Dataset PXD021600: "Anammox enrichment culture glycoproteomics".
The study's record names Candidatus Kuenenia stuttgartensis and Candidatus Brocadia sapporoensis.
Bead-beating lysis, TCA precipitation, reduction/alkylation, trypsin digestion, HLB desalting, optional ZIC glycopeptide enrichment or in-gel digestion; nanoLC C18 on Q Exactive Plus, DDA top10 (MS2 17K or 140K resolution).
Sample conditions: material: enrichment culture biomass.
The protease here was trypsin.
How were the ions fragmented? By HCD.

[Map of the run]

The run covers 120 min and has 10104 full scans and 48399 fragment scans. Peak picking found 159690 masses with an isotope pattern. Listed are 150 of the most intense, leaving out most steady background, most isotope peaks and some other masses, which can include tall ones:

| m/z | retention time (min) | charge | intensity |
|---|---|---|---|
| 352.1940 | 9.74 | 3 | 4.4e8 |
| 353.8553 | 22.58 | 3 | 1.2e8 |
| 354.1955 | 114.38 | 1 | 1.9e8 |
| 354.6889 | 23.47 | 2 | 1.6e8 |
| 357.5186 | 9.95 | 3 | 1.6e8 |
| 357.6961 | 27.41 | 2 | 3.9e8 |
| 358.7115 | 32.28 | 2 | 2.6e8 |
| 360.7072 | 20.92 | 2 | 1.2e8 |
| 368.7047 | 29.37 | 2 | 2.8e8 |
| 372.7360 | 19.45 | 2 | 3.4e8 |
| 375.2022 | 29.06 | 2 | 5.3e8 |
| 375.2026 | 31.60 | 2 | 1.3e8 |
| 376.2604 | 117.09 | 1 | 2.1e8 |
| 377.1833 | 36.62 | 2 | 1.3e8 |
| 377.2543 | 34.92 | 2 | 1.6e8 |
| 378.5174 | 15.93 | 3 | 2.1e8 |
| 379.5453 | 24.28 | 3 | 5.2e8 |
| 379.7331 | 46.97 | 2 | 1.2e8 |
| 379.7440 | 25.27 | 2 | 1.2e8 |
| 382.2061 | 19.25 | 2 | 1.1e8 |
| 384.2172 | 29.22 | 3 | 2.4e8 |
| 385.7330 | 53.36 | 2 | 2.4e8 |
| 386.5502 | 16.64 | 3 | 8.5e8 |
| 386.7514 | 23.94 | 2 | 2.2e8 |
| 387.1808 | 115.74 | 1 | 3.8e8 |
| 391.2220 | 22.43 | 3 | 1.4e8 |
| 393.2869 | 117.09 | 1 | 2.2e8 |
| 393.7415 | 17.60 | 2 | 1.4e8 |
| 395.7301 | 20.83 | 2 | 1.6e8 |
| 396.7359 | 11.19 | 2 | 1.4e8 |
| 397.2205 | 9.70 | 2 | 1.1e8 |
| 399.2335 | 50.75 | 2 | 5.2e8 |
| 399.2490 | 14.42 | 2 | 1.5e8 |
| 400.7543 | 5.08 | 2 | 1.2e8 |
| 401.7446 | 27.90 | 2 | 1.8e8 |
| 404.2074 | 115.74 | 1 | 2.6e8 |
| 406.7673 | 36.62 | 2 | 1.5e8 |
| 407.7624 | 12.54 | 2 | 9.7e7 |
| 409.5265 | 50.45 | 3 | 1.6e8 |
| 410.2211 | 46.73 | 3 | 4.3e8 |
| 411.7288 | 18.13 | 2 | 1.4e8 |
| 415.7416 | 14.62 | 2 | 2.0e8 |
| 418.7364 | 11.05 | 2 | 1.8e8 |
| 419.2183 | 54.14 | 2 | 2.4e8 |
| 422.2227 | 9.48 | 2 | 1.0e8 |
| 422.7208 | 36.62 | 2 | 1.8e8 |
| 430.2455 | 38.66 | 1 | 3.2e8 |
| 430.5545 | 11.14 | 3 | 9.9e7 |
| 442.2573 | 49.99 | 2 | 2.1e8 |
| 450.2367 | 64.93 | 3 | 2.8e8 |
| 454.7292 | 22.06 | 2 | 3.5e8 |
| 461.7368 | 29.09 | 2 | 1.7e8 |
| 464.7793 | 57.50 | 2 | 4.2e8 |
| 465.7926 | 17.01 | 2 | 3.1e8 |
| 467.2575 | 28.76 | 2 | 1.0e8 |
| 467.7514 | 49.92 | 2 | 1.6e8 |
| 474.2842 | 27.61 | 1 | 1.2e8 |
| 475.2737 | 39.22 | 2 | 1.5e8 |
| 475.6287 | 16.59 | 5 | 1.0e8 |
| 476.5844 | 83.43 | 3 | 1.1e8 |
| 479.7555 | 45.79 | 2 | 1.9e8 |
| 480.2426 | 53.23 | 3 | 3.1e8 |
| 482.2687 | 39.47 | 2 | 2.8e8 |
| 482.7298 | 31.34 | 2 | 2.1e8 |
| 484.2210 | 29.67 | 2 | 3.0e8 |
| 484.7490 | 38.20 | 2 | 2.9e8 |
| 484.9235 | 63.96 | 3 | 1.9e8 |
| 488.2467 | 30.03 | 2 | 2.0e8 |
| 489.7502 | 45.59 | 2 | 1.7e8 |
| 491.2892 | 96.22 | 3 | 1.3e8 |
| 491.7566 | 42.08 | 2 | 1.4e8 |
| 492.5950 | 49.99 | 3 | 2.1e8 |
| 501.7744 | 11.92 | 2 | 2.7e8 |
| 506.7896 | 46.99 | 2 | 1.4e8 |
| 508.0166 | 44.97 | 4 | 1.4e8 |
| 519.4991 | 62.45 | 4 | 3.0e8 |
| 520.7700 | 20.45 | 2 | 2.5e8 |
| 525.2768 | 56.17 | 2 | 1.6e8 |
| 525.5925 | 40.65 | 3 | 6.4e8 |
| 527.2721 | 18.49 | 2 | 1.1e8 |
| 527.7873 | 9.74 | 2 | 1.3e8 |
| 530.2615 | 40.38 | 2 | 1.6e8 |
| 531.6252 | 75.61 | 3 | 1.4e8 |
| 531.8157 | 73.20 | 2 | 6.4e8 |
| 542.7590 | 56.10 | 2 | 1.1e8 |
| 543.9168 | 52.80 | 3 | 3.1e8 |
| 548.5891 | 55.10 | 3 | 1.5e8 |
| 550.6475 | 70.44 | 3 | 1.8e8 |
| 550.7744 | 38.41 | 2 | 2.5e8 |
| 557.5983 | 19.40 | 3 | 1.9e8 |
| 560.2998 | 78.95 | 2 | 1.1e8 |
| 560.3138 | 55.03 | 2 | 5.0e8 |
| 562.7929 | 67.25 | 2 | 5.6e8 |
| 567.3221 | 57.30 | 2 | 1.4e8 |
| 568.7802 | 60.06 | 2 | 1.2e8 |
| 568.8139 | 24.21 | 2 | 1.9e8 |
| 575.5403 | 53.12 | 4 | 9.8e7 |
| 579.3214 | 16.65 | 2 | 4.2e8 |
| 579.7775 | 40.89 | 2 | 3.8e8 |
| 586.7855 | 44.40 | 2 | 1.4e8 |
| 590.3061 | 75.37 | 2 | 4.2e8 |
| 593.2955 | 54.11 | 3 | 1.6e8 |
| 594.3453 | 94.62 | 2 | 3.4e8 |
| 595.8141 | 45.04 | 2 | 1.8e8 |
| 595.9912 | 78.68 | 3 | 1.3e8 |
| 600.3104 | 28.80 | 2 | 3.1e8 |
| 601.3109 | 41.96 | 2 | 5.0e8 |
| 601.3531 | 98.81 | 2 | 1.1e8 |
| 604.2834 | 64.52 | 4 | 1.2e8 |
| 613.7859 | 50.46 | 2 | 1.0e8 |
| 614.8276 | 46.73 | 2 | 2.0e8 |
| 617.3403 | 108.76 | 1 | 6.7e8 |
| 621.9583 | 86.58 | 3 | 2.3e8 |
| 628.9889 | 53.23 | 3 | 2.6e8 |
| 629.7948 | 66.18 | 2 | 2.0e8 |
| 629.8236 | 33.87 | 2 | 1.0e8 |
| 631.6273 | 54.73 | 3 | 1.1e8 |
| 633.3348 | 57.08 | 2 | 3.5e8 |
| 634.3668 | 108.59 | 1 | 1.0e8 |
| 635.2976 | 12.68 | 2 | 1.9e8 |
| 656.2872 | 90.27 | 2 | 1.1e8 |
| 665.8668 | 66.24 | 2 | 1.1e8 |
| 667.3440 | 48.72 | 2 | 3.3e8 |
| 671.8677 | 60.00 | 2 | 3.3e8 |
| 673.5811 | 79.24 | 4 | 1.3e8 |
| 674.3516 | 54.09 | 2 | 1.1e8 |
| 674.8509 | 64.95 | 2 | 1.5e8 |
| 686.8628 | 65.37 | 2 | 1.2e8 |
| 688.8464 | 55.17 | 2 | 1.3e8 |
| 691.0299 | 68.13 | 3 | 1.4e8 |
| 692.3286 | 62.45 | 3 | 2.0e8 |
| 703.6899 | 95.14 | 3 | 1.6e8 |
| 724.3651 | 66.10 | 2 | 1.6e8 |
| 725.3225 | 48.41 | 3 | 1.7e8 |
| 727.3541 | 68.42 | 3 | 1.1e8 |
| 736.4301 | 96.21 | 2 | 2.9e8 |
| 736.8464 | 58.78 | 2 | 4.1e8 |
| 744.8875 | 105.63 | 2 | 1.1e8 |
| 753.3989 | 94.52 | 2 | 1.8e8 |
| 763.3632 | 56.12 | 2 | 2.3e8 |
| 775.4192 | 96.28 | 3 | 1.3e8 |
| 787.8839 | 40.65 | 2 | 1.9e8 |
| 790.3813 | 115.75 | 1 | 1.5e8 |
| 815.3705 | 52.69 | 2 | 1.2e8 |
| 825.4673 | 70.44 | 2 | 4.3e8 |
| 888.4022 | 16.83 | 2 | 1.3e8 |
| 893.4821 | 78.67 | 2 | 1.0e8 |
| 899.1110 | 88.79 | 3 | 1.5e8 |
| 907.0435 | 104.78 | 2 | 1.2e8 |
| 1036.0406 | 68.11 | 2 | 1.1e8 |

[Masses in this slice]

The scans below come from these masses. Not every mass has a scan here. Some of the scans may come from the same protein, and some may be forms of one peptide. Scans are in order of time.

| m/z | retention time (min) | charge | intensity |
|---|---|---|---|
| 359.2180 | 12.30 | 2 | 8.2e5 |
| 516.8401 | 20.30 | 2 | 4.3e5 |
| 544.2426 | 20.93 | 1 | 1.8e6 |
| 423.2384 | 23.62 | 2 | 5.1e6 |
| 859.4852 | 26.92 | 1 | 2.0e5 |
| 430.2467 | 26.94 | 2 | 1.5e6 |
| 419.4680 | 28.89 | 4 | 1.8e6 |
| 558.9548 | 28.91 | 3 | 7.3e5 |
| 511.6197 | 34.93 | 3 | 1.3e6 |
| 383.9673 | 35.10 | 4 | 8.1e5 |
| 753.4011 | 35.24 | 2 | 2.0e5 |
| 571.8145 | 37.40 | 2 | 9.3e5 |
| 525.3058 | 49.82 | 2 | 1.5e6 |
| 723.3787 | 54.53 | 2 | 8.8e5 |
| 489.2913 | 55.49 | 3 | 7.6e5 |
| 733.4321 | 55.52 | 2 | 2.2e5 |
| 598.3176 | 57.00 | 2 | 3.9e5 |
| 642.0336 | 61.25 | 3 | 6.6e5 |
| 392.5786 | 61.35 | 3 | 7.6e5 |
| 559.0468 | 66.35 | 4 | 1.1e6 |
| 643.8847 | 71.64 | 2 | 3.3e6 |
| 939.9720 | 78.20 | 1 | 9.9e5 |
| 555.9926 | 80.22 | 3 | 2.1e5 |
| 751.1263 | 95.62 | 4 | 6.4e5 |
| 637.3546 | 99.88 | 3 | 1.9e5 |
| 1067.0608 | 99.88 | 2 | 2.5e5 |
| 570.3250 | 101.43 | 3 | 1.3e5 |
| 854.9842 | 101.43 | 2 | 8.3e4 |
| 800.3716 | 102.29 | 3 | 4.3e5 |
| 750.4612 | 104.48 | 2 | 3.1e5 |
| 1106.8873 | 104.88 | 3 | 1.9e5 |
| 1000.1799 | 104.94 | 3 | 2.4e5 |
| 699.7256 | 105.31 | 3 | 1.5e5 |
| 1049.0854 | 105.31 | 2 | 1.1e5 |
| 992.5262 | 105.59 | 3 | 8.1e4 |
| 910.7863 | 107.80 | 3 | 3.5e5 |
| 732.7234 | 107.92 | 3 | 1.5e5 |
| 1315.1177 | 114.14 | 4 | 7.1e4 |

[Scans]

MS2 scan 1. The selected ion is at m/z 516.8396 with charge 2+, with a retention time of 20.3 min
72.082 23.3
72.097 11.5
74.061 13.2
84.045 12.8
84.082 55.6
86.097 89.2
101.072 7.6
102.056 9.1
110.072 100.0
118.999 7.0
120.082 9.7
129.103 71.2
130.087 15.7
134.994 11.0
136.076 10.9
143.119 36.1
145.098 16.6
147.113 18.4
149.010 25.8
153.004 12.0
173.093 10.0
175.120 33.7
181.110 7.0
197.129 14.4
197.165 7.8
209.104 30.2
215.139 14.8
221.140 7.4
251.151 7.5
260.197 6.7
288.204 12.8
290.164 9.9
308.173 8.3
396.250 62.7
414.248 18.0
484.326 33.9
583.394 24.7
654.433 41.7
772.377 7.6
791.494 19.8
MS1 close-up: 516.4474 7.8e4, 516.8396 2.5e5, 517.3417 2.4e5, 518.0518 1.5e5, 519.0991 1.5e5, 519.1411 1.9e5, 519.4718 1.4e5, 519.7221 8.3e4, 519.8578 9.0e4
Labelled peaks: 72.082 Imm-V, 84.082 Imm-K-NH3, 86.097 Imm-L/I, 110.072 Imm-H, 175.120 y1, 181.110 internal-HA-CO, 197.129 internal-VP, 209.104 internal-HA, 251.151 internal-IH, 288.204 y2, 308.173 internal-HAV, 396.250 y7^2+, 484.326 y4, 583.394 y5, 654.433 y6, 791.494 y7
Ranking:
- KIHAVPVLR	near certain, 99%

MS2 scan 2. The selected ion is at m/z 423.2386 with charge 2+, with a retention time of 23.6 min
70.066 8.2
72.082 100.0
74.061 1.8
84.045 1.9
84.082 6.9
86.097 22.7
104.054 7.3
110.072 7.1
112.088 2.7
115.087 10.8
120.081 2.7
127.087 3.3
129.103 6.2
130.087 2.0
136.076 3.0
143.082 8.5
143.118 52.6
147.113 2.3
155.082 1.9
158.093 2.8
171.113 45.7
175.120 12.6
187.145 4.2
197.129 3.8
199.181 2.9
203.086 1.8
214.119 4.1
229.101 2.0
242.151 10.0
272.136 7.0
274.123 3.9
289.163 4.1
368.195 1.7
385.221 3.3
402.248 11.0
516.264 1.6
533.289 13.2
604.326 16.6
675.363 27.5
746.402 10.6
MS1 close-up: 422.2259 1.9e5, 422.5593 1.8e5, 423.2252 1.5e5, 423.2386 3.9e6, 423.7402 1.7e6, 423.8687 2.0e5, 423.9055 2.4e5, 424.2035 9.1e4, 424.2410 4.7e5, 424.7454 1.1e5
Labelled peaks: 72.082 Imm-V, 86.097 Imm-L/I, 104.054 Imm-M, 112.088 Imm-R-NH3, 115.087 internal-AA-CO, 143.082 internal-AA, 143.118 a2, 158.093 y1-NH3, 171.113 b2, 175.120 y1, 203.086 internal-AM, 214.119 internal-AAA, 242.151 b3, 272.136 y2-NH3, 274.123 internal-AAM, 289.163 y2, 385.221 y3-NH3, 402.248 y3, 516.264 y4-NH3, 533.289 y4, 604.326 y5, 675.363 y6, 746.402 y7
Ranking:
- VAAAMLNR	near certain, 99%

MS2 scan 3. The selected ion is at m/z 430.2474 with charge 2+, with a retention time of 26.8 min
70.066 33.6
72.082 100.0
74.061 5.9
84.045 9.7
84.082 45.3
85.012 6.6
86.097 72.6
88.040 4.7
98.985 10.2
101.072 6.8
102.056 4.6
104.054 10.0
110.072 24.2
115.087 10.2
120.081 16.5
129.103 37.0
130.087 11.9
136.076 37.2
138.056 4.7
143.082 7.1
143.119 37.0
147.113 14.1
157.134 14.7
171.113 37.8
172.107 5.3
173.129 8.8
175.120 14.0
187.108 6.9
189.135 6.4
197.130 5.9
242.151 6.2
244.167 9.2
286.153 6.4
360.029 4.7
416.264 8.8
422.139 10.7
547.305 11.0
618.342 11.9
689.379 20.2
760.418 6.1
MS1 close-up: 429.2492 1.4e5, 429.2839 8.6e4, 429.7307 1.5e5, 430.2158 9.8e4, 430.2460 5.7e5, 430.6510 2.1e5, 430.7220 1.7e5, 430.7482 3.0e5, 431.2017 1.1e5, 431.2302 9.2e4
Against scan 2, the neutral mass is about 14.02 Da heavier. Recurring here: scan 2's b2 and b3. Shifted by that mass: that scan's y1 to 189.135, y3 to 416.264, y4 to 547.305, y5 to 618.342, y6 to 689.379.
Labelled peaks: 72.082 Imm-V, 86.097 Imm-L/I, 104.054 Imm-M, 115.087 internal-AA-CO, 143.082 internal-AA, 143.119 a2, 171.113 b2, 172.107 y1-NH3, 189.135 y1, 242.151 b3, 286.153 y2-NH3, 416.264 y3, 547.305 y4, 618.342 y5, 689.379 y6, 760.418 y7
Ranking:
- VAAAMLNR[+14.0157]	very likely, 85%

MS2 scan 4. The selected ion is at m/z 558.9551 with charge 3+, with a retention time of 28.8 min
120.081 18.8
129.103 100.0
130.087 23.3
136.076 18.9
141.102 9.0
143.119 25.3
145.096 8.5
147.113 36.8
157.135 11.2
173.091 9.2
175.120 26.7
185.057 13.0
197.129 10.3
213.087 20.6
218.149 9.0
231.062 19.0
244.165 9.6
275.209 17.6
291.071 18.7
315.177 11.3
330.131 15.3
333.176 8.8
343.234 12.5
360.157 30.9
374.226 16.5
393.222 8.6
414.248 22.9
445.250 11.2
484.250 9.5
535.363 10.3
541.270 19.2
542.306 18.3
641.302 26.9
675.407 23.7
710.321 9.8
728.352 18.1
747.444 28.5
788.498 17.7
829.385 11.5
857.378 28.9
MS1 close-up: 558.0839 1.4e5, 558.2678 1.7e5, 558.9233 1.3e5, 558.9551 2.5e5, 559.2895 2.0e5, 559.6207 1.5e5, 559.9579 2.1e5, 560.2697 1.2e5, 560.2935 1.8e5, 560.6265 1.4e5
Labelled peaks: 120.081 Imm-F, 129.103 y1-H2O, 130.087 y1-NH3, 147.113 y1, 275.209 y2, 315.177 b3, 360.157 internal-PDF, 374.226 y6^2+, 535.363 y4, 641.302 b6, 710.321 b7-H2O, 747.444 y6, 829.385 a8, 857.378 b8
Ranking:
- ASRPNDSEAPDFIKK	near certain, 99%

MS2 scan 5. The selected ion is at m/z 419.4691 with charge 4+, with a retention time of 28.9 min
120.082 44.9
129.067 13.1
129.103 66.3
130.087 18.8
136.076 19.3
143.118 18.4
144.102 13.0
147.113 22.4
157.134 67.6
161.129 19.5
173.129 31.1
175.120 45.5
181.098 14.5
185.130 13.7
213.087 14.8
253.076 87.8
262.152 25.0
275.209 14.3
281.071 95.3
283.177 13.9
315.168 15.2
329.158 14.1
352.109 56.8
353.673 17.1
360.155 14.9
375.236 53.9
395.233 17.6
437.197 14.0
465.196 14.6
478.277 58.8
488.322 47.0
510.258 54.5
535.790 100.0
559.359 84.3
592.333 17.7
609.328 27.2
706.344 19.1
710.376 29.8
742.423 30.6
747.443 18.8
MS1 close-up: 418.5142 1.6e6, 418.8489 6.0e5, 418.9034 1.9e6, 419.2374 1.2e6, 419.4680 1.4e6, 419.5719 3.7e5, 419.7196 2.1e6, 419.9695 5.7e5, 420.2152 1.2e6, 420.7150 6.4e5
Same neutral mass as scan 4, in a different charge state and at about the same time. Recurring here: scan 4's y1, y2 and y6.
Labelled peaks: 120.082 Imm-F, 129.103 y1-H2O, 130.087 y1-NH3, 147.113 y1, 275.209 y2, 510.258 b14^3+, 747.443 y6
Ranking:
- ASRPNDSEAPDFIKK	toss-up, 60%

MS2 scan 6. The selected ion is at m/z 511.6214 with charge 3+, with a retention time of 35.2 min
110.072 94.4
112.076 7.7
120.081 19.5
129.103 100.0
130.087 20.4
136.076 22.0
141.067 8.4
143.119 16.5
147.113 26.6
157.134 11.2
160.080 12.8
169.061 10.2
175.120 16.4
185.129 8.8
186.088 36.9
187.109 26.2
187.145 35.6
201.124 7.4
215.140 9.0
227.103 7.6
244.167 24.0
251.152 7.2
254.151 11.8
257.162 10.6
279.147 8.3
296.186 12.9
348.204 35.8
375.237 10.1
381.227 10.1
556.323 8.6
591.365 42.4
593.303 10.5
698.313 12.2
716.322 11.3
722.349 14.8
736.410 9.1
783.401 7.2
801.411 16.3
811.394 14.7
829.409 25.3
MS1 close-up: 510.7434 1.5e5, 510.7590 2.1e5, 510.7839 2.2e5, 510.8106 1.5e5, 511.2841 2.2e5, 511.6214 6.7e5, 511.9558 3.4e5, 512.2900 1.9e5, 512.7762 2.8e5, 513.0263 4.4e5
Labelled peaks: 110.072 Imm-H, 129.103 y1-H2O, 130.087 y1-NH3, 147.113 y1, 244.167 y2, 296.186 y5^2+, 348.204 internal-PLH, 381.227 y3, 591.365 y5, 698.313 b6-H2O, 716.322 b6, 801.411 a7, 811.394 b7-H2O, 829.409 b7
Ranking:
- EAERETLIPLHPK	near certain, 99%

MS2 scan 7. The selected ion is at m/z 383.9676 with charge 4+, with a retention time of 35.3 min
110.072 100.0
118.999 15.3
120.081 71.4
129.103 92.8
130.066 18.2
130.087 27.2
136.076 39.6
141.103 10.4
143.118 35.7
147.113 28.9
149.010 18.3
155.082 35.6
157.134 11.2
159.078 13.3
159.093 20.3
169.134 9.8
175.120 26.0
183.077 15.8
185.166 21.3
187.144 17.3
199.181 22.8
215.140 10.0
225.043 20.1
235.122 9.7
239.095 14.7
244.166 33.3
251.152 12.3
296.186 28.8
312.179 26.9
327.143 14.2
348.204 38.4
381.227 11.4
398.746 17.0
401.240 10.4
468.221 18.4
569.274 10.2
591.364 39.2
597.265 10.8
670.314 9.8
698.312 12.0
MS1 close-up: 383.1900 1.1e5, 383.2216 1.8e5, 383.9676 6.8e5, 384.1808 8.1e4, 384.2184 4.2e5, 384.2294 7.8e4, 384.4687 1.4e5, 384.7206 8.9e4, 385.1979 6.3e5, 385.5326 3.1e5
The same neutral mass as scan 6, at another charge and at about the same time. Shared peaks include that scan's y1, y2, y3, y5 and y5^2+.
Labelled peaks: 110.072 Imm-H, 129.103 y1-H2O, 130.087 y1-NH3, 147.113 y1, 183.077 b2-H2O, 244.166 y2, 296.186 y5^2+, 348.204 internal-PLH, 381.227 y3, 468.221 b4-H2O, 591.364 y5, 597.265 b5-H2O, 698.312 b6-H2O
Ranking:
- EAERETLIPLHPK	very likely, 90%

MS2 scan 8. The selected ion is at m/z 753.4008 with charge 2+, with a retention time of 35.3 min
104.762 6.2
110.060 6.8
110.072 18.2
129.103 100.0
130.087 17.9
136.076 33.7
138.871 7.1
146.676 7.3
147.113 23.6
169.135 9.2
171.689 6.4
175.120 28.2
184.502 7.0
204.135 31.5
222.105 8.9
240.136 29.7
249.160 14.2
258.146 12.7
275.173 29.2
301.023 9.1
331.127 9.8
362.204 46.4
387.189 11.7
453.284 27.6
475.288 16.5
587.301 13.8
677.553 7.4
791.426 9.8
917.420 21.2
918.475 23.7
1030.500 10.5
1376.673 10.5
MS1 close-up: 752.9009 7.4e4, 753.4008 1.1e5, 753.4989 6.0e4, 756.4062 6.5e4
Labelled peaks: 129.103 y1-H2O, 130.087 y1-NH3, 147.113 y1, 204.135 y2, 240.136 b2-H2O, 258.146 b2, 275.173 y3, 331.127 internal-SEN, 362.204 y4, 387.189 b3, 475.288 y5, 587.301 b5, 917.420 b8, 918.475 y9, 1030.500 b9, 1376.673 y13
Ranking:
- KEETVSENIISAGK with an M+1 precursor	near certain, 99%

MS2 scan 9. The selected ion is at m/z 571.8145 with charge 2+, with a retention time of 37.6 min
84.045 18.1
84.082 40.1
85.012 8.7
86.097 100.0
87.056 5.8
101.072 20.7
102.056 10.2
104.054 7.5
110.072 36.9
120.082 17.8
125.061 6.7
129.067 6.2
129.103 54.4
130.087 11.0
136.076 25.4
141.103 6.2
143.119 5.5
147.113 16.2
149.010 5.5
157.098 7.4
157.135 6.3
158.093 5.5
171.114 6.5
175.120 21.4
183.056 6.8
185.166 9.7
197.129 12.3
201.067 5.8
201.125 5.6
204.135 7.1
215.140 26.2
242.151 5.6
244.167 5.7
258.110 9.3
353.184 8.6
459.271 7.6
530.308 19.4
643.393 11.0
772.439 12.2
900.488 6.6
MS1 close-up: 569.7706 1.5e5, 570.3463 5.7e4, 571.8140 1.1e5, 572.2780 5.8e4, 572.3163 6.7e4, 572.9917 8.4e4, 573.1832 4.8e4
Labelled peaks: 84.045 Imm-E-H2O, 86.097 Imm-L/I, 87.056 Imm-N, 101.072 Imm-Q, 102.056 a1, 158.093 y1-NH3, 175.120 y1, 215.140 a2, 353.184 b3-H2O, 459.271 y4, 530.308 y5, 643.393 y6, 772.439 y7, 900.488 y8
Ranking:
- EIQEIAVNAR	near certain, 99%

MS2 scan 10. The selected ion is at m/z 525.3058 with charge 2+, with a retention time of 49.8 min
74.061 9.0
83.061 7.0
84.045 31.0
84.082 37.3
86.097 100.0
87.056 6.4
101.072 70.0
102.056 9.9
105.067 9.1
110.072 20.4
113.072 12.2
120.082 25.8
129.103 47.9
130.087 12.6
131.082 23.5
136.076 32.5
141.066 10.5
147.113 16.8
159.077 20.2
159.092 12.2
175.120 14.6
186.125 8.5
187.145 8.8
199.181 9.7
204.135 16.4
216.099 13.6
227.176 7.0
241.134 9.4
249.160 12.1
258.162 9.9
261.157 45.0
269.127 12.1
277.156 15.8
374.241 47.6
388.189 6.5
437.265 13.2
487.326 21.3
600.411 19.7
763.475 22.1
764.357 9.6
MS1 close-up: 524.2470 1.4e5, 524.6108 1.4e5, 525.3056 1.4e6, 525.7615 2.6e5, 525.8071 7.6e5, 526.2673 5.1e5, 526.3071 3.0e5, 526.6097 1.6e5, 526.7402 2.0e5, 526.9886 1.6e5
Labelled peaks: 84.045 Imm-Q-NH3, 84.082 Imm-K-NH3, 86.097 Imm-L/I, 101.072 Imm-Q, 129.103 y1-H2O, 130.087 y1-NH3, 131.082 a2, 136.076 Imm-Y, 141.066 b2-H2O, 147.113 y1, 159.077 b2, 186.125 y2-H2O, 199.181 internal-LI-CO, 204.135 y2, 216.099 internal-SQ, 227.176 internal-LI, 249.160 internal-YL-CO, 261.157 y3, 269.127 b3-H2O, 277.156 internal-YL, 374.241 y4, 487.326 y5, 600.411 y6, 763.475 y7
Ranking:
- ASQYLILGGK	near certain, 99%

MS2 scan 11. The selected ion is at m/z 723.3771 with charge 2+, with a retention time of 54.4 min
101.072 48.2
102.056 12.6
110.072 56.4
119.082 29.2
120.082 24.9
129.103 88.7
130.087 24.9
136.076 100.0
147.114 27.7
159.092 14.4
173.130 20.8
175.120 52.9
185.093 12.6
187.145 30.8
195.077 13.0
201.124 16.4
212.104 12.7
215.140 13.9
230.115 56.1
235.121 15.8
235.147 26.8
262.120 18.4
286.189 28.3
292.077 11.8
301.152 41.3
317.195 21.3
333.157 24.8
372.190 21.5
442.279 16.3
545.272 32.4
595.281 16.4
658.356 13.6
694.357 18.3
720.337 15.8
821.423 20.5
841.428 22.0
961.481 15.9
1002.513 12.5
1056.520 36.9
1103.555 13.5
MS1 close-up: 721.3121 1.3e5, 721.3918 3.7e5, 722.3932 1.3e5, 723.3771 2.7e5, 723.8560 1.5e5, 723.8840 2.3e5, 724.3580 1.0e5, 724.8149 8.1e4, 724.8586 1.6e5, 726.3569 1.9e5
Labelled peaks: 101.072 Imm-Q, 102.056 Imm-E, 129.103 y1-H2O, 130.087 y1-NH3, 147.114 y1, 212.104 b2-H2O, 230.115 b2, 301.152 b3, 372.190 b4, 720.337 y6, 961.481 y8
Ranking:
- TQAALLQAMQENK	near certain, 99%

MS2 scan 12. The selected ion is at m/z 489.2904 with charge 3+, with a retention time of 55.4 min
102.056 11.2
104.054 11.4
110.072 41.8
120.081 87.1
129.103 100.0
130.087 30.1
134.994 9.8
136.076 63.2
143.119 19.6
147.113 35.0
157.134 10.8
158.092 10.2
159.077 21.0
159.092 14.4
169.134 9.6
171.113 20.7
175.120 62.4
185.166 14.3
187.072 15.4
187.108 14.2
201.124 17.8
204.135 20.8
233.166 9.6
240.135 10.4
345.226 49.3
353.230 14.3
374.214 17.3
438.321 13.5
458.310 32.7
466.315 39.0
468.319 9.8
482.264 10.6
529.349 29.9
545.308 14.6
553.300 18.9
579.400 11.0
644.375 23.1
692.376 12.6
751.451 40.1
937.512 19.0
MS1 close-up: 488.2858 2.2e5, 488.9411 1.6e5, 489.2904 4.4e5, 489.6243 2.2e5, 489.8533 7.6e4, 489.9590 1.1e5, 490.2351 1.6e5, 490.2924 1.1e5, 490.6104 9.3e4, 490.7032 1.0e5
Labelled peaks: 158.092 y1-NH3, 175.120 y1, 345.226 y3, 353.230 b3, 438.321 a4, 458.310 y4, 466.315 b4, 529.349 y5, 579.400 b5, 644.375 y6, 751.451 b7, 937.512 b9
Ranking:
- RPVILGDADAIAVR	near certain, 99%

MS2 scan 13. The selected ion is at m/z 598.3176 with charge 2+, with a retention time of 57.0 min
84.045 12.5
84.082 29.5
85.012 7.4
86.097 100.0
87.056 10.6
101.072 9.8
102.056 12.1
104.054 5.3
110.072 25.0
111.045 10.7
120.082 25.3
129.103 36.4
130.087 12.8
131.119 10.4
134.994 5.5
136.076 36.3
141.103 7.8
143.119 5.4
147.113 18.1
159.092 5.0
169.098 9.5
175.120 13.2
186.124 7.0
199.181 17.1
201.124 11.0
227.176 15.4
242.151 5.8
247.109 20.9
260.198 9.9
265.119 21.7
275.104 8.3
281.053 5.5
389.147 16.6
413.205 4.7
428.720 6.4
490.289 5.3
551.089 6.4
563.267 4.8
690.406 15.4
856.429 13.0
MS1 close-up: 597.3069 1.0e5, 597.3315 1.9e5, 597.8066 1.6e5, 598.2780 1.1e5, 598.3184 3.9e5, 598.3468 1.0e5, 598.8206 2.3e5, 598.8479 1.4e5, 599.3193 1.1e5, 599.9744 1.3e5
Labelled peaks: 84.045 Imm-E-H2O, 84.082 Imm-K-NH3, 86.097 Imm-L/I, 87.056 Imm-N, 102.056 a1, 129.103 y1-H2O, 130.087 y1-NH3, 136.076 Imm-Y, 147.113 y1, 201.124 internal-SL, 260.198 y2, 265.119 a2, 275.104 b2-H2O, 389.147 b3-H2O, 490.289 y4, 690.406 y6
Ranking:
- EYNVSLTEIK	very likely, 90%

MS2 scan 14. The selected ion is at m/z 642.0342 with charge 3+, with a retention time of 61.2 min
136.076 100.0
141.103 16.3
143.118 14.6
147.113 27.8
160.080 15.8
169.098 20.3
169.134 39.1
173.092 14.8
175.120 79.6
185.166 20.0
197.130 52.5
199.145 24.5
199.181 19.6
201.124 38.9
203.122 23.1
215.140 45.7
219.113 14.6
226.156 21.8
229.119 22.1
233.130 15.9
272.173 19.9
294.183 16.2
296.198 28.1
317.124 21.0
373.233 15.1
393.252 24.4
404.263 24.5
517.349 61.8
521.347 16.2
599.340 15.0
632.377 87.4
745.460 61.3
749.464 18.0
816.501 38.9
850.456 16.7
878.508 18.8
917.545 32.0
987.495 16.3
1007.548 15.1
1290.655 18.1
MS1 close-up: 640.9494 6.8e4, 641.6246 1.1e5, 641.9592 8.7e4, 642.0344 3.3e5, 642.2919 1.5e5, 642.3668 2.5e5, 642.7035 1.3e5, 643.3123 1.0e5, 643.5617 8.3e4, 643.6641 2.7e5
Labelled peaks: 169.134 internal-PV-CO, 173.092 internal-TA, 175.120 y1, 197.130 internal-PV, 199.145 internal-VV, 201.124 internal-ID-CO, 215.140 internal-IT, 226.156 b2, 229.119 internal-ID, 294.183 internal-PPV, 296.198 internal-PVV, 373.233 y6^2+, 393.252 internal-PPVV, 404.263 y3, 517.349 y4, 521.347 b5, 632.377 y5, 745.460 y6, 749.464 b7, 816.501 y7, 878.508 b8, 917.545 y8, 1007.548 b9, 1290.655 y11
Ranking:
- KPPVVIDEETALDITKR	near certain, 99%

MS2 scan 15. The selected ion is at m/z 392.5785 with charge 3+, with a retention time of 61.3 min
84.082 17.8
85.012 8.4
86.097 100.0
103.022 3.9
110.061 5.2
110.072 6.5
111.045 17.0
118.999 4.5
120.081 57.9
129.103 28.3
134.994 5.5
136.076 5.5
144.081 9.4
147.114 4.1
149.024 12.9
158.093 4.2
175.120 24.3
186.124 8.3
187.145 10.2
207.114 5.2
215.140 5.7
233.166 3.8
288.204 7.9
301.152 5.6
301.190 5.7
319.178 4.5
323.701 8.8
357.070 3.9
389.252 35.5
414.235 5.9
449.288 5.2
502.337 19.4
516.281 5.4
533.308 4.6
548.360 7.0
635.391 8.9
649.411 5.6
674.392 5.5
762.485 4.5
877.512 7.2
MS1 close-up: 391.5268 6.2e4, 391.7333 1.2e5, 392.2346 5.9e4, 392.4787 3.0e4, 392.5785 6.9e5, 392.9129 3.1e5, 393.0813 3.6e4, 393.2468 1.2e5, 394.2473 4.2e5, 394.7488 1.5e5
Labelled peaks: 84.082 Imm-K-NH3, 86.097 Imm-L/I, 120.081 Imm-F, 158.093 y1-NH3, 175.120 y1, 186.124 y3-H2O^2+, 187.145 internal-IT-CO, 215.140 internal-IT, 288.204 y2, 301.152 internal-GKD, 389.252 y3, 414.235 b4, 502.337 y4, 649.411 y5, 674.392 b6, 762.485 y6, 877.512 y7
Ranking:
- IGKDLFITLR	near certain, 99%

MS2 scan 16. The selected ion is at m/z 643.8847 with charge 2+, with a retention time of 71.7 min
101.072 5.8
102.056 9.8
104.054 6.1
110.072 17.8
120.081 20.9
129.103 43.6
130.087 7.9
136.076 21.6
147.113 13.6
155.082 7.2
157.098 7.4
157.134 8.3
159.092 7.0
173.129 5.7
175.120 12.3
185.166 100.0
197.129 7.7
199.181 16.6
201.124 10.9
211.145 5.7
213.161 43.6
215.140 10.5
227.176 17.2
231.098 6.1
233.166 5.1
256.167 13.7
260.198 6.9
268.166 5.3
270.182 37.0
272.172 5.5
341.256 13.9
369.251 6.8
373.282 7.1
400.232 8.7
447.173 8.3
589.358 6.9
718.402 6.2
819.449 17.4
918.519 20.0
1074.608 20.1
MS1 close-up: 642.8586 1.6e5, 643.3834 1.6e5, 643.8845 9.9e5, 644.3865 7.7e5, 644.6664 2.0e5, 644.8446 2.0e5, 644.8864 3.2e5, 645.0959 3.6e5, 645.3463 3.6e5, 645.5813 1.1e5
Labelled peaks: 102.056 Imm-E, 129.103 y1-H2O, 130.087 y1-NH3, 147.113 y1, 157.098 internal-VG, 173.129 internal-VT-CO, 185.166 a2, 199.181 internal-LL-CO, 201.124 internal-VT, 213.161 b2, 227.176 internal-LL, 231.098 internal-TE, 256.167 internal-VGV, 260.198 y2, 270.182 b3, 341.256 a4, 369.251 b4, 373.282 y3, 447.173 internal-TETD, 589.358 y5, 718.402 y6, 819.449 y7, 918.519 y8, 1074.608 y10
Ranking:
- LVGVVTETDLLK	near certain, 99%

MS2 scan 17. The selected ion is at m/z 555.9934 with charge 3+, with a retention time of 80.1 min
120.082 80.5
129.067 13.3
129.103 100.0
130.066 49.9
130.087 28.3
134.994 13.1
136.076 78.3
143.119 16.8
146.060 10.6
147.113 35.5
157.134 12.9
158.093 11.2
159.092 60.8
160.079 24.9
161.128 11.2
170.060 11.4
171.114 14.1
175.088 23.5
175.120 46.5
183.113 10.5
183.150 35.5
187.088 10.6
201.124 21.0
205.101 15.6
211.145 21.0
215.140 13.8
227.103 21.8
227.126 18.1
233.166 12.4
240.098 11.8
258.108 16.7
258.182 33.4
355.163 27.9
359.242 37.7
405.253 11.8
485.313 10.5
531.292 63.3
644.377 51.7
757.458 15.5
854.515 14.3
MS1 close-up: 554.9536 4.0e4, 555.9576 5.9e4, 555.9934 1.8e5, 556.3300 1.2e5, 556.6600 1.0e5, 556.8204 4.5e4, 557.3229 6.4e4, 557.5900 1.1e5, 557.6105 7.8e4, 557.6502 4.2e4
Labelled peaks: 158.093 y1-NH3, 175.120 y1, 240.098 b2-H2O, 258.108 b2, 359.242 y3, 531.292 y5, 644.377 y6, 757.458 y7, 854.515 y8
Ranking:
- EQIKELAPLIGDIAR	near certain, 99%

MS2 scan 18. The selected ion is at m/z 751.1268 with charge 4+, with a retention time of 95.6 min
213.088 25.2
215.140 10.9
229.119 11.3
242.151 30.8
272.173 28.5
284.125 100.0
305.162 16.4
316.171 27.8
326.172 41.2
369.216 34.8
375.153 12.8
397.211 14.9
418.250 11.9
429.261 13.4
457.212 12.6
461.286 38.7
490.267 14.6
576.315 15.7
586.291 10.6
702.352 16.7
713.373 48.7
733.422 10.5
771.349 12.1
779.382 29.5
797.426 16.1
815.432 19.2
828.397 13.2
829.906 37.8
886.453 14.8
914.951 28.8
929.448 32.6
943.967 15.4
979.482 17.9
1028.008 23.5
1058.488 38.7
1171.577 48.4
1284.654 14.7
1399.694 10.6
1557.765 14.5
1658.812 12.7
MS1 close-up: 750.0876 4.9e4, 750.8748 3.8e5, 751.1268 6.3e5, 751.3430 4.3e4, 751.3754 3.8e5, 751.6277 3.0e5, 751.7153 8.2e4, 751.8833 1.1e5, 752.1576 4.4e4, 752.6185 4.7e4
Labelled peaks: 213.088 internal-PD, 215.140 internal-IT, 229.119 internal-DL, 242.151 b2, 284.125 internal-PAD, 326.172 internal-PDL, 375.153 internal-TGTD, 397.211 internal-PADI, 457.212 internal-PDLM, 461.286 y4, 490.267 b4, 576.315 y5, 586.291 y10^2+, 702.352 b6, 713.373 y6, 779.382 y14^2+, 797.426 b7-H2O, 815.432 b7, 828.397 y7, 829.906 y15^2+, 886.453 y16^2+, 929.448 y8, 943.967 y17^2+, 979.482 y18^2+, 1028.008 y19^2+, 1058.488 y9, 1171.577 y10, 1284.654 y11, 1399.694 y12, 1557.765 y14, 1658.812 y15
Ranking:
- IQFTPDLMPADITGTDILETDHDTGKR with an M+1 precursor	near certain, 99%

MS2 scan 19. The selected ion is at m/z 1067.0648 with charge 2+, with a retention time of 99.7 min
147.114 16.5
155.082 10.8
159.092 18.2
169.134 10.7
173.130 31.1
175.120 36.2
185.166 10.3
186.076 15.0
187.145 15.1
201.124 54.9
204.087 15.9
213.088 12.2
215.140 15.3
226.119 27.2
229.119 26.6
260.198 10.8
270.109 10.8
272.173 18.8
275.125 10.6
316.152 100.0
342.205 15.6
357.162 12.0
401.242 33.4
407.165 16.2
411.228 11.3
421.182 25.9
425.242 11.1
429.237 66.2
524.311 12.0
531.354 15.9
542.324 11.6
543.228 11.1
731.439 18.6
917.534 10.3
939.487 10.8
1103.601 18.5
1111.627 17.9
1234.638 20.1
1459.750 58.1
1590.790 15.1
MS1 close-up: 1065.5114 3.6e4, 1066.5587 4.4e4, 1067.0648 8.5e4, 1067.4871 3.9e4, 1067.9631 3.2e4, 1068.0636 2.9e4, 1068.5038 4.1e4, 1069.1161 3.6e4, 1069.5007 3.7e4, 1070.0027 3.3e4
Labelled peaks: 147.114 y1, 173.130 a2, 187.145 internal-TI-CO, 201.124 b2, 215.140 internal-TI, 226.119 internal-PQ, 229.119 internal-DI, 260.198 y2, 316.152 b3, 342.205 internal-DII, 357.162 internal-MPQ, 401.242 a4, 411.228 b4-H2O, 429.237 b4, 524.311 b5-H2O, 531.354 y5, 542.324 b5, 543.228 internal-PQMGE, 731.439 y7, 917.534 y9, 1103.601 y11, 1234.638 y12, 1459.750 y14, 1590.790 y15
Ranking:
- TVDIIMPQMGESVAEGTILK with an M+1 precursor	near certain, 99%

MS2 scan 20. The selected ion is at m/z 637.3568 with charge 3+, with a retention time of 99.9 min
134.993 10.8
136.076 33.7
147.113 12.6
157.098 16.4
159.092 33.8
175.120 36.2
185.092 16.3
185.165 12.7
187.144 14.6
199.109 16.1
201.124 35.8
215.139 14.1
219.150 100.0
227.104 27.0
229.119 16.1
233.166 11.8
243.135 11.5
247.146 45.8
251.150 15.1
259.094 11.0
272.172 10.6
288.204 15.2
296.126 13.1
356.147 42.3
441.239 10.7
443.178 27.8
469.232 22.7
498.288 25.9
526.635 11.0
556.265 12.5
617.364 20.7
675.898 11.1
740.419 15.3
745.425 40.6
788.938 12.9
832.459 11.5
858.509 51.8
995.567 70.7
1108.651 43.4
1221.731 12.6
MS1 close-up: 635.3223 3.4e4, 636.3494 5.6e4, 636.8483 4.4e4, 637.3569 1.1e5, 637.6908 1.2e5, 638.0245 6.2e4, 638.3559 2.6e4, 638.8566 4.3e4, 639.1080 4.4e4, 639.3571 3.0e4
Labelled peaks: 157.098 internal-SP-CO, 175.120 y1, 185.092 internal-SP, 199.109 internal-PE-CO, 201.124 internal-VT, 215.139 internal-EI-CO, 219.150 a2, 227.104 internal-PE, 243.135 internal-EI, 247.146 b2, 251.150 internal-IH, 259.094 internal-EE, 356.147 internal-PEE, 443.178 internal-SPEE, 469.232 internal-PEEI, 498.288 y8^2+, 617.364 y5, 675.898 y11^2+, 740.419 y12^2+, 745.425 y6, 788.938 y13^2+, 832.459 y14^2+, 858.509 y7, 995.567 y8, 1108.651 y9, 1221.731 y10
Ranking:
- VFSPEEIIHLQELVTR	near certain, 99%

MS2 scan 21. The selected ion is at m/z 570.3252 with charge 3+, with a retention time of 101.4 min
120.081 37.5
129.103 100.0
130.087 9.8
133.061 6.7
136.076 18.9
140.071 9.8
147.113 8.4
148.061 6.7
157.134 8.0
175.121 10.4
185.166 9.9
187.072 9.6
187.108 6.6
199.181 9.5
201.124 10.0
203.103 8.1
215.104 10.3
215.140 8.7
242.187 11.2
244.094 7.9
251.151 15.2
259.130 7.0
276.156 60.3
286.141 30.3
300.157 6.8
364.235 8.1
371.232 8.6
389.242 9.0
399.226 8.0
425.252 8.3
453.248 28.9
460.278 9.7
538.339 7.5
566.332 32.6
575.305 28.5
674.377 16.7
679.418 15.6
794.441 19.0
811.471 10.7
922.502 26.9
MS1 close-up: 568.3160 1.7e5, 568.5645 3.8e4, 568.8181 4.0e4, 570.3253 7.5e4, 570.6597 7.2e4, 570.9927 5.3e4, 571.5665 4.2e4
Labelled peaks: 148.061 y1, 187.072 internal-DA, 187.108 internal-VD-CO, 203.103 b2, 215.104 internal-VD, 215.140 internal-TL, 242.187 internal-IK, 244.094 internal-DQ, 251.151 internal-LH, 259.130 y2-NH3, 276.156 y2, 286.141 internal-VDA, 300.157 internal-DAI, 364.235 internal-LHI, 371.232 y3-H2O, 389.242 y3, 399.226 internal-LVDA, 425.252 a4, 453.248 b4, 460.278 y4, 538.339 a5, 566.332 b5, 575.305 y5, 674.377 y6, 679.418 b6, 794.441 b7, 922.502 b8
Ranking:
- TTLHIIDQLVDAIKE	near certain, 99%

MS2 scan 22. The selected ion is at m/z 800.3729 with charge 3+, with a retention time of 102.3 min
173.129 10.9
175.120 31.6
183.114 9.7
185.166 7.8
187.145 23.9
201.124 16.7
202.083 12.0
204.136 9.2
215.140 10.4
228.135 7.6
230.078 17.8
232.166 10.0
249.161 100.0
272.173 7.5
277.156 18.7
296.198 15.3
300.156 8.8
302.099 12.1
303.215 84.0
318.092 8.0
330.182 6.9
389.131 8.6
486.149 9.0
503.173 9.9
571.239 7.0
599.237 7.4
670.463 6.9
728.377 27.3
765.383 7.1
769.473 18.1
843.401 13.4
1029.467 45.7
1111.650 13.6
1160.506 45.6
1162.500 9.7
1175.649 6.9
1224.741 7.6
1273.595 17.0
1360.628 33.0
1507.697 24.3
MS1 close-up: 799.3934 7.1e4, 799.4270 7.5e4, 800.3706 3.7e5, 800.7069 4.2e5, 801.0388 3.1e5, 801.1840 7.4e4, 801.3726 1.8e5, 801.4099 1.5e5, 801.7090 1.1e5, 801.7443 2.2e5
Labelled peaks: 173.129 internal-SI-CO, 175.120 y1, 183.114 internal-SI-H2O, 201.124 internal-SI, 202.083 internal-NS, 228.135 internal-LN, 249.161 a2, 277.156 b2, 300.156 internal-DAL, 302.099 internal-DDA, 303.215 y2, 318.092 internal-SDD, 389.131 internal-SDDA, 728.377 y5, 843.401 y6, 1029.467 y8, 1160.506 y9, 1273.595 y10, 1360.628 y11, 1507.697 y12
Ranking:
- YLNSDDALFSIMGEDYFDKR	near certain, 99%

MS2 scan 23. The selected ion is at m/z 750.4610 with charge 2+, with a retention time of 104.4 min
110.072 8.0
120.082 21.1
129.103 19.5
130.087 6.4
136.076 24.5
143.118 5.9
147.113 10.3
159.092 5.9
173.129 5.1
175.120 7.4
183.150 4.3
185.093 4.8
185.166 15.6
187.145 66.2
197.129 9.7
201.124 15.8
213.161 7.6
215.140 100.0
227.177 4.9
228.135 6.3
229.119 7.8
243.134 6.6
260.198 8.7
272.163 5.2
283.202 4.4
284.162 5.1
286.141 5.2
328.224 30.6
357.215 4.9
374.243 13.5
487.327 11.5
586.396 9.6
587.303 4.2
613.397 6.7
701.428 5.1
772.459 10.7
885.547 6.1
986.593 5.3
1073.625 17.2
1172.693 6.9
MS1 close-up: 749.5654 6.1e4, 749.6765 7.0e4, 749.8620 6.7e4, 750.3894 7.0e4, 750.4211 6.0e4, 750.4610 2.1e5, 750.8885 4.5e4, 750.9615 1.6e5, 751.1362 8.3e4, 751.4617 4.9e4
Labelled peaks: 129.103 y1-H2O, 130.087 y1-NH3, 147.113 y1, 185.166 internal-LV-CO, 187.145 a2, 197.129 b2-H2O, 213.161 internal-LV, 215.140 b2, 227.177 internal-LL, 228.135 internal-LN, 260.198 y2, 286.141 internal-ADV, 328.224 b3, 357.215 y3-NH3, 374.243 y3, 487.327 y4, 586.396 y5, 701.428 y6, 772.459 y7, 885.547 y8, 986.593 y9, 1073.625 y10, 1172.693 y11
Ranking:
- TLLVSTLADVLNLK	near certain, 99%

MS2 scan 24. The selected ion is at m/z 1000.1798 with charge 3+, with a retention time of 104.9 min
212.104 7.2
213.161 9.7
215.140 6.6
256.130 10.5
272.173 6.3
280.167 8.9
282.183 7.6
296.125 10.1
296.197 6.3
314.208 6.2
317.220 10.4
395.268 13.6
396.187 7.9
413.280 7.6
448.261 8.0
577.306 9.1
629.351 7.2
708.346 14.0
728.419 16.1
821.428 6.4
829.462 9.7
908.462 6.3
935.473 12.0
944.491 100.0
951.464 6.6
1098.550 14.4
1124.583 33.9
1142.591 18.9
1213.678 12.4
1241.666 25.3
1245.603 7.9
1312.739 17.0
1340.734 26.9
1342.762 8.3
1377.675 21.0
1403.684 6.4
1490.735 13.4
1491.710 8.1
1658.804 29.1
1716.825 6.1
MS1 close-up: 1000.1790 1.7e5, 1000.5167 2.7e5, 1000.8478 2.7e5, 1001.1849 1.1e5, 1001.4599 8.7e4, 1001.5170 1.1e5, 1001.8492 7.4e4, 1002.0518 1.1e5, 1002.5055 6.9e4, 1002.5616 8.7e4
Labelled peaks: 256.130 internal-PAS, 296.197 internal-VVP, 317.220 y3, 448.261 y4, 577.306 y5, 629.351 b5, 708.346 y6, 728.419 b6, 821.428 y7, 829.462 b7, 935.473 y8, 944.491 b8, 1098.550 y9, 1124.583 b10-H2O, 1142.591 b10, 1241.666 b11, 1245.603 y10, 1312.739 a12, 1340.734 b12, 1403.684 y12, 1658.804 y15
Ranking:
- IRDIMVTDPTVVPASGTFYNLMEMLGK	near certain, 99%

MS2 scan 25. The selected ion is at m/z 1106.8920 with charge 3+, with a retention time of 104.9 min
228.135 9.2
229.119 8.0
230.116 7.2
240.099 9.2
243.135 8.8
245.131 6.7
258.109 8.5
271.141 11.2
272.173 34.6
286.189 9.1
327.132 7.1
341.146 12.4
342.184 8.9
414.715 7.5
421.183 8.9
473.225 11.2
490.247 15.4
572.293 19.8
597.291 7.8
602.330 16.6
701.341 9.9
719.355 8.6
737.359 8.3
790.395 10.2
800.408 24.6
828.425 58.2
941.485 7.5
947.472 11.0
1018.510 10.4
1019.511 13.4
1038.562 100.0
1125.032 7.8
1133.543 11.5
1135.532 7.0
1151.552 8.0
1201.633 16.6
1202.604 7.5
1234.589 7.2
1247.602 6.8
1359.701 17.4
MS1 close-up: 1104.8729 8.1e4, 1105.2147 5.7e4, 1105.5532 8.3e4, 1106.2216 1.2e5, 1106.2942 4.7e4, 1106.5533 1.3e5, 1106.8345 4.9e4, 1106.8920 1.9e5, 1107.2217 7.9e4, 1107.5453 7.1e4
Labelled peaks: 229.119 b2, 230.116 internal-TQ, 240.099 internal-EQ-H2O, 243.135 internal-IE, 245.131 internal-PF, 258.109 internal-EQ, 342.184 internal-PPF, 414.715 y7^2+, 473.225 internal-PPFM, 572.293 internal-PPFMV, 597.291 internal-PIEQE, 602.330 y5, 701.341 b6, 800.408 b7, 828.425 y7, 947.472 b8, 1018.510 b9, 1019.511 b9 M+1, 1038.562 y9, 1201.633 y10, 1247.602 b11, 1359.701 y12
Ranking:
- LDPPFMVFATQNPIEQEGTYPLPEAQLDR with an M+2 precursor	very likely, 85%

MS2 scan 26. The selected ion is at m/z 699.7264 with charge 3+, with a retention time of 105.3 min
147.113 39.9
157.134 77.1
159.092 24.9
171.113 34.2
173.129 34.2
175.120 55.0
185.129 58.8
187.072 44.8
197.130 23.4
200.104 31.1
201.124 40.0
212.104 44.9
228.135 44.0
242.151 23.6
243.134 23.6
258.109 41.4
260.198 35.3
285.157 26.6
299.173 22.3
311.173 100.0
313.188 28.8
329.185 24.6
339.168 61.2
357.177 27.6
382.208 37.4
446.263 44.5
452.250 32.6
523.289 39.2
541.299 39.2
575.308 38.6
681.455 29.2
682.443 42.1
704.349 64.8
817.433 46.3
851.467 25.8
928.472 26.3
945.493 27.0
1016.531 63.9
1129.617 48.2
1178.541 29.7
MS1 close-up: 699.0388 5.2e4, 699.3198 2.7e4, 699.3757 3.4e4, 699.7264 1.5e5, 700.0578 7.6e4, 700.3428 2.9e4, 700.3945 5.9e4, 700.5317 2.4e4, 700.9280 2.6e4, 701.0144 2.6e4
Labelled peaks: 147.113 y1, 157.134 internal-LA-CO, 171.113 internal-AV, 173.129 internal-TV-CO, 185.129 internal-LA, 187.072 b2, 200.104 internal-AQ, 201.124 internal-TV, 228.135 internal-VQ, 242.151 internal-QI, 243.134 internal-IE, 258.109 b3, 260.198 y2, 299.173 internal-AVQ, 313.188 internal-IAQ, 329.185 a4, 339.168 b4-H2O, 357.177 b4, 446.263 y4, 452.250 b5-H2O, 523.289 b6-H2O, 541.299 b6, 575.308 y5, 704.349 y6, 817.433 y7, 851.467 b9-H2O, 928.472 y8-NH3, 945.493 y8, 1016.531 y9, 1129.617 y10
Ranking:
- EGAVLAVQTVIAQIEEGEIK	very likely, 90%

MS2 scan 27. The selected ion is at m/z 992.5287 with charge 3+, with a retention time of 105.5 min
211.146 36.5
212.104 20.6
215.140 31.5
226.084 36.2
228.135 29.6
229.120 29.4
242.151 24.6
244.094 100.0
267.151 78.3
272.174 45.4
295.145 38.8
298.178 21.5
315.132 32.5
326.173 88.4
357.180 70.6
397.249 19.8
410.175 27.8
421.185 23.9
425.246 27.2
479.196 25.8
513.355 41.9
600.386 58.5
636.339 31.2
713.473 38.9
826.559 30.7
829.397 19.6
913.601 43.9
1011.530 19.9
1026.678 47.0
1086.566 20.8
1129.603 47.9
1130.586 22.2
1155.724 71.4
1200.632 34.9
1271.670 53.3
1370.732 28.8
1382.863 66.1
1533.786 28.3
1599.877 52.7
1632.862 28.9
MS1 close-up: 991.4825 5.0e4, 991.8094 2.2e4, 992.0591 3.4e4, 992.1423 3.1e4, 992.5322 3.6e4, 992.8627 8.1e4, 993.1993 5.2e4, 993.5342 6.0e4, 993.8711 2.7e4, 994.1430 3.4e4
Labelled peaks: 267.151 a2, 295.145 b2, 298.178 internal-PVT, 357.180 internal-LDQ, 410.175 b3, 513.355 y4, 600.386 y5, 713.473 y6, 826.559 y7, 913.601 y8, 1026.678 y9, 1155.724 y10, 1382.863 y12
Ranking:
- FFDNPVTSSELDQINIELSILSPLKR	very likely, 90%

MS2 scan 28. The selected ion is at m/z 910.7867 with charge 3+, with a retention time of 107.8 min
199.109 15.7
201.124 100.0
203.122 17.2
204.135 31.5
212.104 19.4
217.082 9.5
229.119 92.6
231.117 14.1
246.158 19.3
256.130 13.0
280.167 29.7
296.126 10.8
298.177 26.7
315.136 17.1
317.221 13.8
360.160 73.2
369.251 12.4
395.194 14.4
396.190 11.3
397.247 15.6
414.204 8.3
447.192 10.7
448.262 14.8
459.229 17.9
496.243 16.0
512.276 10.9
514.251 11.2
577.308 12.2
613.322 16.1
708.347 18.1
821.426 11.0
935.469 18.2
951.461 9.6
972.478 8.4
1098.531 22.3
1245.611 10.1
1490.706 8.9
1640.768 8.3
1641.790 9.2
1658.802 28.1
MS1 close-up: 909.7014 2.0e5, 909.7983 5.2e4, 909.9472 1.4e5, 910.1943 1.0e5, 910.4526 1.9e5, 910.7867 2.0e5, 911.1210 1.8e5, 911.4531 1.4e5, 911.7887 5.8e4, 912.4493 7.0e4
Labelled peaks: 199.109 internal-PT, 201.124 a2, 203.122 internal-MV-CO, 204.135 y2, 217.082 internal-TD, 229.119 b2, 231.117 internal-MV, 256.130 internal-PAS, 280.167 internal-PTV-H2O, 298.177 internal-PTV, 317.221 y3, 360.160 b3, 397.247 internal-PTVV, 414.204 internal-PASGT, 447.192 internal-MVTD, 448.262 y4, 459.229 b4, 577.308 y5, 708.347 y6, 821.426 y7, 935.469 y8, 972.478 b9, 1098.531 y9, 1245.611 y10, 1490.706 y13, 1641.790 y15-NH3, 1658.802 y15
Ranking:
- DIMVTDPTVVPASGTFYNLMEMLGK with an M+1 precursor	near certain, 99%

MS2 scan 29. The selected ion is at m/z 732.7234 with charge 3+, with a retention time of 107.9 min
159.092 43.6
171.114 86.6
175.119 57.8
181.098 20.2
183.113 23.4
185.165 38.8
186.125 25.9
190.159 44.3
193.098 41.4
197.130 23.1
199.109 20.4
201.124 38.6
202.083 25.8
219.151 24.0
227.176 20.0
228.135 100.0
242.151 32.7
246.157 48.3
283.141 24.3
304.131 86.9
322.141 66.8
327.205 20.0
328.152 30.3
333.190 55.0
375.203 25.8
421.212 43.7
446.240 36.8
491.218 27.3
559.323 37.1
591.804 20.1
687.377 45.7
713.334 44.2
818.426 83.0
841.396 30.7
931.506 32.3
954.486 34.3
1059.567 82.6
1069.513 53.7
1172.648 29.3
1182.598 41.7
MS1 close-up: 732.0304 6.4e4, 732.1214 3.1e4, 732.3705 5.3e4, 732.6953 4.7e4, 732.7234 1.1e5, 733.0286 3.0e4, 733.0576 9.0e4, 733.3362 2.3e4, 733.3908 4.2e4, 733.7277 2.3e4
Labelled peaks: 171.114 internal-LG, 175.119 y1, 181.098 internal-PT-H2O, 199.109 internal-PT, 242.151 internal-QL, 246.157 y2, 304.131 b3-H2O, 322.141 b3, 328.152 internal-PTE, 375.203 y3, 421.212 b4, 446.240 y4, 491.218 internal-PTEY, 559.323 y5, 687.377 y6, 818.426 y7, 931.506 y8, 1059.567 y10, 1172.648 y11
Ranking:
- SSFVLPTEYLGAIMQLAEAR	near certain, 99%

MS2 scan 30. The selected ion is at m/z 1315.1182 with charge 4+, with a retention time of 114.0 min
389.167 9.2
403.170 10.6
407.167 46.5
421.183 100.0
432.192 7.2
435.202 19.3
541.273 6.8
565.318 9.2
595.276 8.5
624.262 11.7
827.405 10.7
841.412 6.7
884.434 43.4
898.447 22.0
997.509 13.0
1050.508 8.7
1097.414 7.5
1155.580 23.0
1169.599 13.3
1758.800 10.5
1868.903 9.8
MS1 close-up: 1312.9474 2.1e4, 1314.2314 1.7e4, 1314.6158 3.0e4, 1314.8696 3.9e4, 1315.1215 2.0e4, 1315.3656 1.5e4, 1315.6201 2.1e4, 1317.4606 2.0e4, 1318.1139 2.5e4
Labelled peaks: no ion series assigned
Ranking: no confident match

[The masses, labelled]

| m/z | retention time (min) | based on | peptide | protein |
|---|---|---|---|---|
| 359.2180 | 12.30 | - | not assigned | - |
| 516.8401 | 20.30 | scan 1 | KIHAVPVLR | CBS domain-containing protein (Q1Q1B0) |
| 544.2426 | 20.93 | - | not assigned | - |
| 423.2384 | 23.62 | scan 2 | VAAAMLNR | CBS domain-containing protein (Q1Q1B0) |
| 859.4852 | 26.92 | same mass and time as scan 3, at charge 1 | VAAAMLNR[+14.0157] | CBS domain-containing protein (Q1Q1B0) |
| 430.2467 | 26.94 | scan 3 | VAAAMLNR[+14.0157] | CBS domain-containing protein (Q1Q1B0) |
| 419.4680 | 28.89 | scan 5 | ASRPNDSEAPDFIKK (uncertain) | moxR, if the peptide is right |
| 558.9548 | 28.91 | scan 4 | ASRPNDSEAPDFIKK | moxR |
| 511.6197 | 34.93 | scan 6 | EAERETLIPLHPK | sucB |
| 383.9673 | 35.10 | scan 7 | EAERETLIPLHPK | sucB |
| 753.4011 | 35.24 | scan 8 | KEETVSENIISAGK with an M+1 precursor | ppcA |
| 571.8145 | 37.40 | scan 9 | EIQEIAVNAR | sucB |
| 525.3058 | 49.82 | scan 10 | ASQYLILGGK | moxR |
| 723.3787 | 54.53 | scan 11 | TQAALLQAMQENK | moxR |
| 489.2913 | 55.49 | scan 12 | RPVILGDADAIAVR | sucB |
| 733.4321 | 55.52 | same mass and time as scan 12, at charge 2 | RPVILGDADAIAVR | sucB |
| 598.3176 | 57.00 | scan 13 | EYNVSLTEIK | sucB |
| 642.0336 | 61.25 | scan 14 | KPPVVIDEETALDITKR | ppcA |
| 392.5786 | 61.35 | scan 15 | IGKDLFITLR | ppcA |
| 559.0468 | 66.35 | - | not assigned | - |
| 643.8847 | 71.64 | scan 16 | LVGVVTETDLLK | CBS domain-containing protein (Q1Q1B0) |
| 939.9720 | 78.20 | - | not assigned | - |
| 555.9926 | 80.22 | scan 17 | EQIKELAPLIGDIAR | ppcA |
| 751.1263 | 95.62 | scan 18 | IQFTPDLMPADITGTDILETDHDTGKR with an M+1 precursor | moxR |
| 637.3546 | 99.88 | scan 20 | VFSPEEIIHLQELVTR | moxR |
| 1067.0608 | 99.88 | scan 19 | TVDIIMPQMGESVAEGTILK with an M+1 precursor | sucB |
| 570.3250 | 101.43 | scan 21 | TTLHIIDQLVDAIKE | moxR |
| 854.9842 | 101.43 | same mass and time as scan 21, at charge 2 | TTLHIIDQLVDAIKE | moxR |
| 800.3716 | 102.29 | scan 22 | YLNSDDALFSIMGEDYFDKR | CBS domain-containing protein (Q1Q1B0) |
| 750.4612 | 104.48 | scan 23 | TLLVSTLADVLNLK | moxR |
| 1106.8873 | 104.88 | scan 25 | LDPPFMVFATQNPIEQEGTYPLPEAQLDR with an M+2 precursor | moxR |
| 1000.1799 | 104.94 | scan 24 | IRDIMVTDPTVVPASGTFYNLMEMLGK | CBS domain-containing protein (Q1Q1B0) |
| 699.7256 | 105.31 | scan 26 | EGAVLAVQTVIAQIEEGEIK | sucB |
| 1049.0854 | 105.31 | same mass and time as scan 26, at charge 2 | EGAVLAVQTVIAQIEEGEIK | sucB |
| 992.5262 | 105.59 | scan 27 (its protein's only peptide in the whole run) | FFDNPVTSSELDQINIELSILSPLKR | AMMECR1 domain-containing protein (Q1Q7G2) (rests on one peptide) |
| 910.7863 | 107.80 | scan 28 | DIMVTDPTVVPASGTFYNLMEMLGK with an M+1 precursor | CBS domain-containing protein (Q1Q1B0) |
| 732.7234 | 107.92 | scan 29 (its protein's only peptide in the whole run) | SSFVLPTEYLGAIMQLAEAR | lepA (rests on one peptide) |
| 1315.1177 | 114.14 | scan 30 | not assigned | - |

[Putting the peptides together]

- Scans 1, 2, 3, 16, 22, 24 and 28: 6 peptides of CBS domain-containing protein (KsCSTR_14440, Q1Q1B0, Kuenenia stuttgartiensis). These scans cover residues 3-29, 44-55, 61-80 and 111-127 of its 151 residues.
- Scans 4, 10, 11, 18, 20, 21, 23 and 25: 8 peptides of Putative methanol dehydrogenase regulatory protein (moxR, Q1PVI8, Kuenenia stuttgartiensis). These scans cover residues 63-76, 80-106, 132-144, 154-182, 215-230, 247-261, 271-280 and 320-334 of its 334 residues. Scan 5 may belong here too.
- Scans 6, 7, 9, 12, 13, 19 and 26: 6 peptides of Dihydrolipoamide acetyltransferase component of pyruvate dehydrogenase complex (sucB, Q1Q664, Kuenenia stuttgartiensis). These scans cover residues 2-21, 63-82, 127-136, 169-181, 294-303 and 350-363 of its 416 residues.
- Scans 8, 14, 15 and 17: 4 peptides of Phosphoenolpyruvate carboxylase (ppcA, Q1PXR4, Kuenenia stuttgartiensis). These scans cover residues 78-87, 311-327, 334-348 and 471-484 of its 490 residues.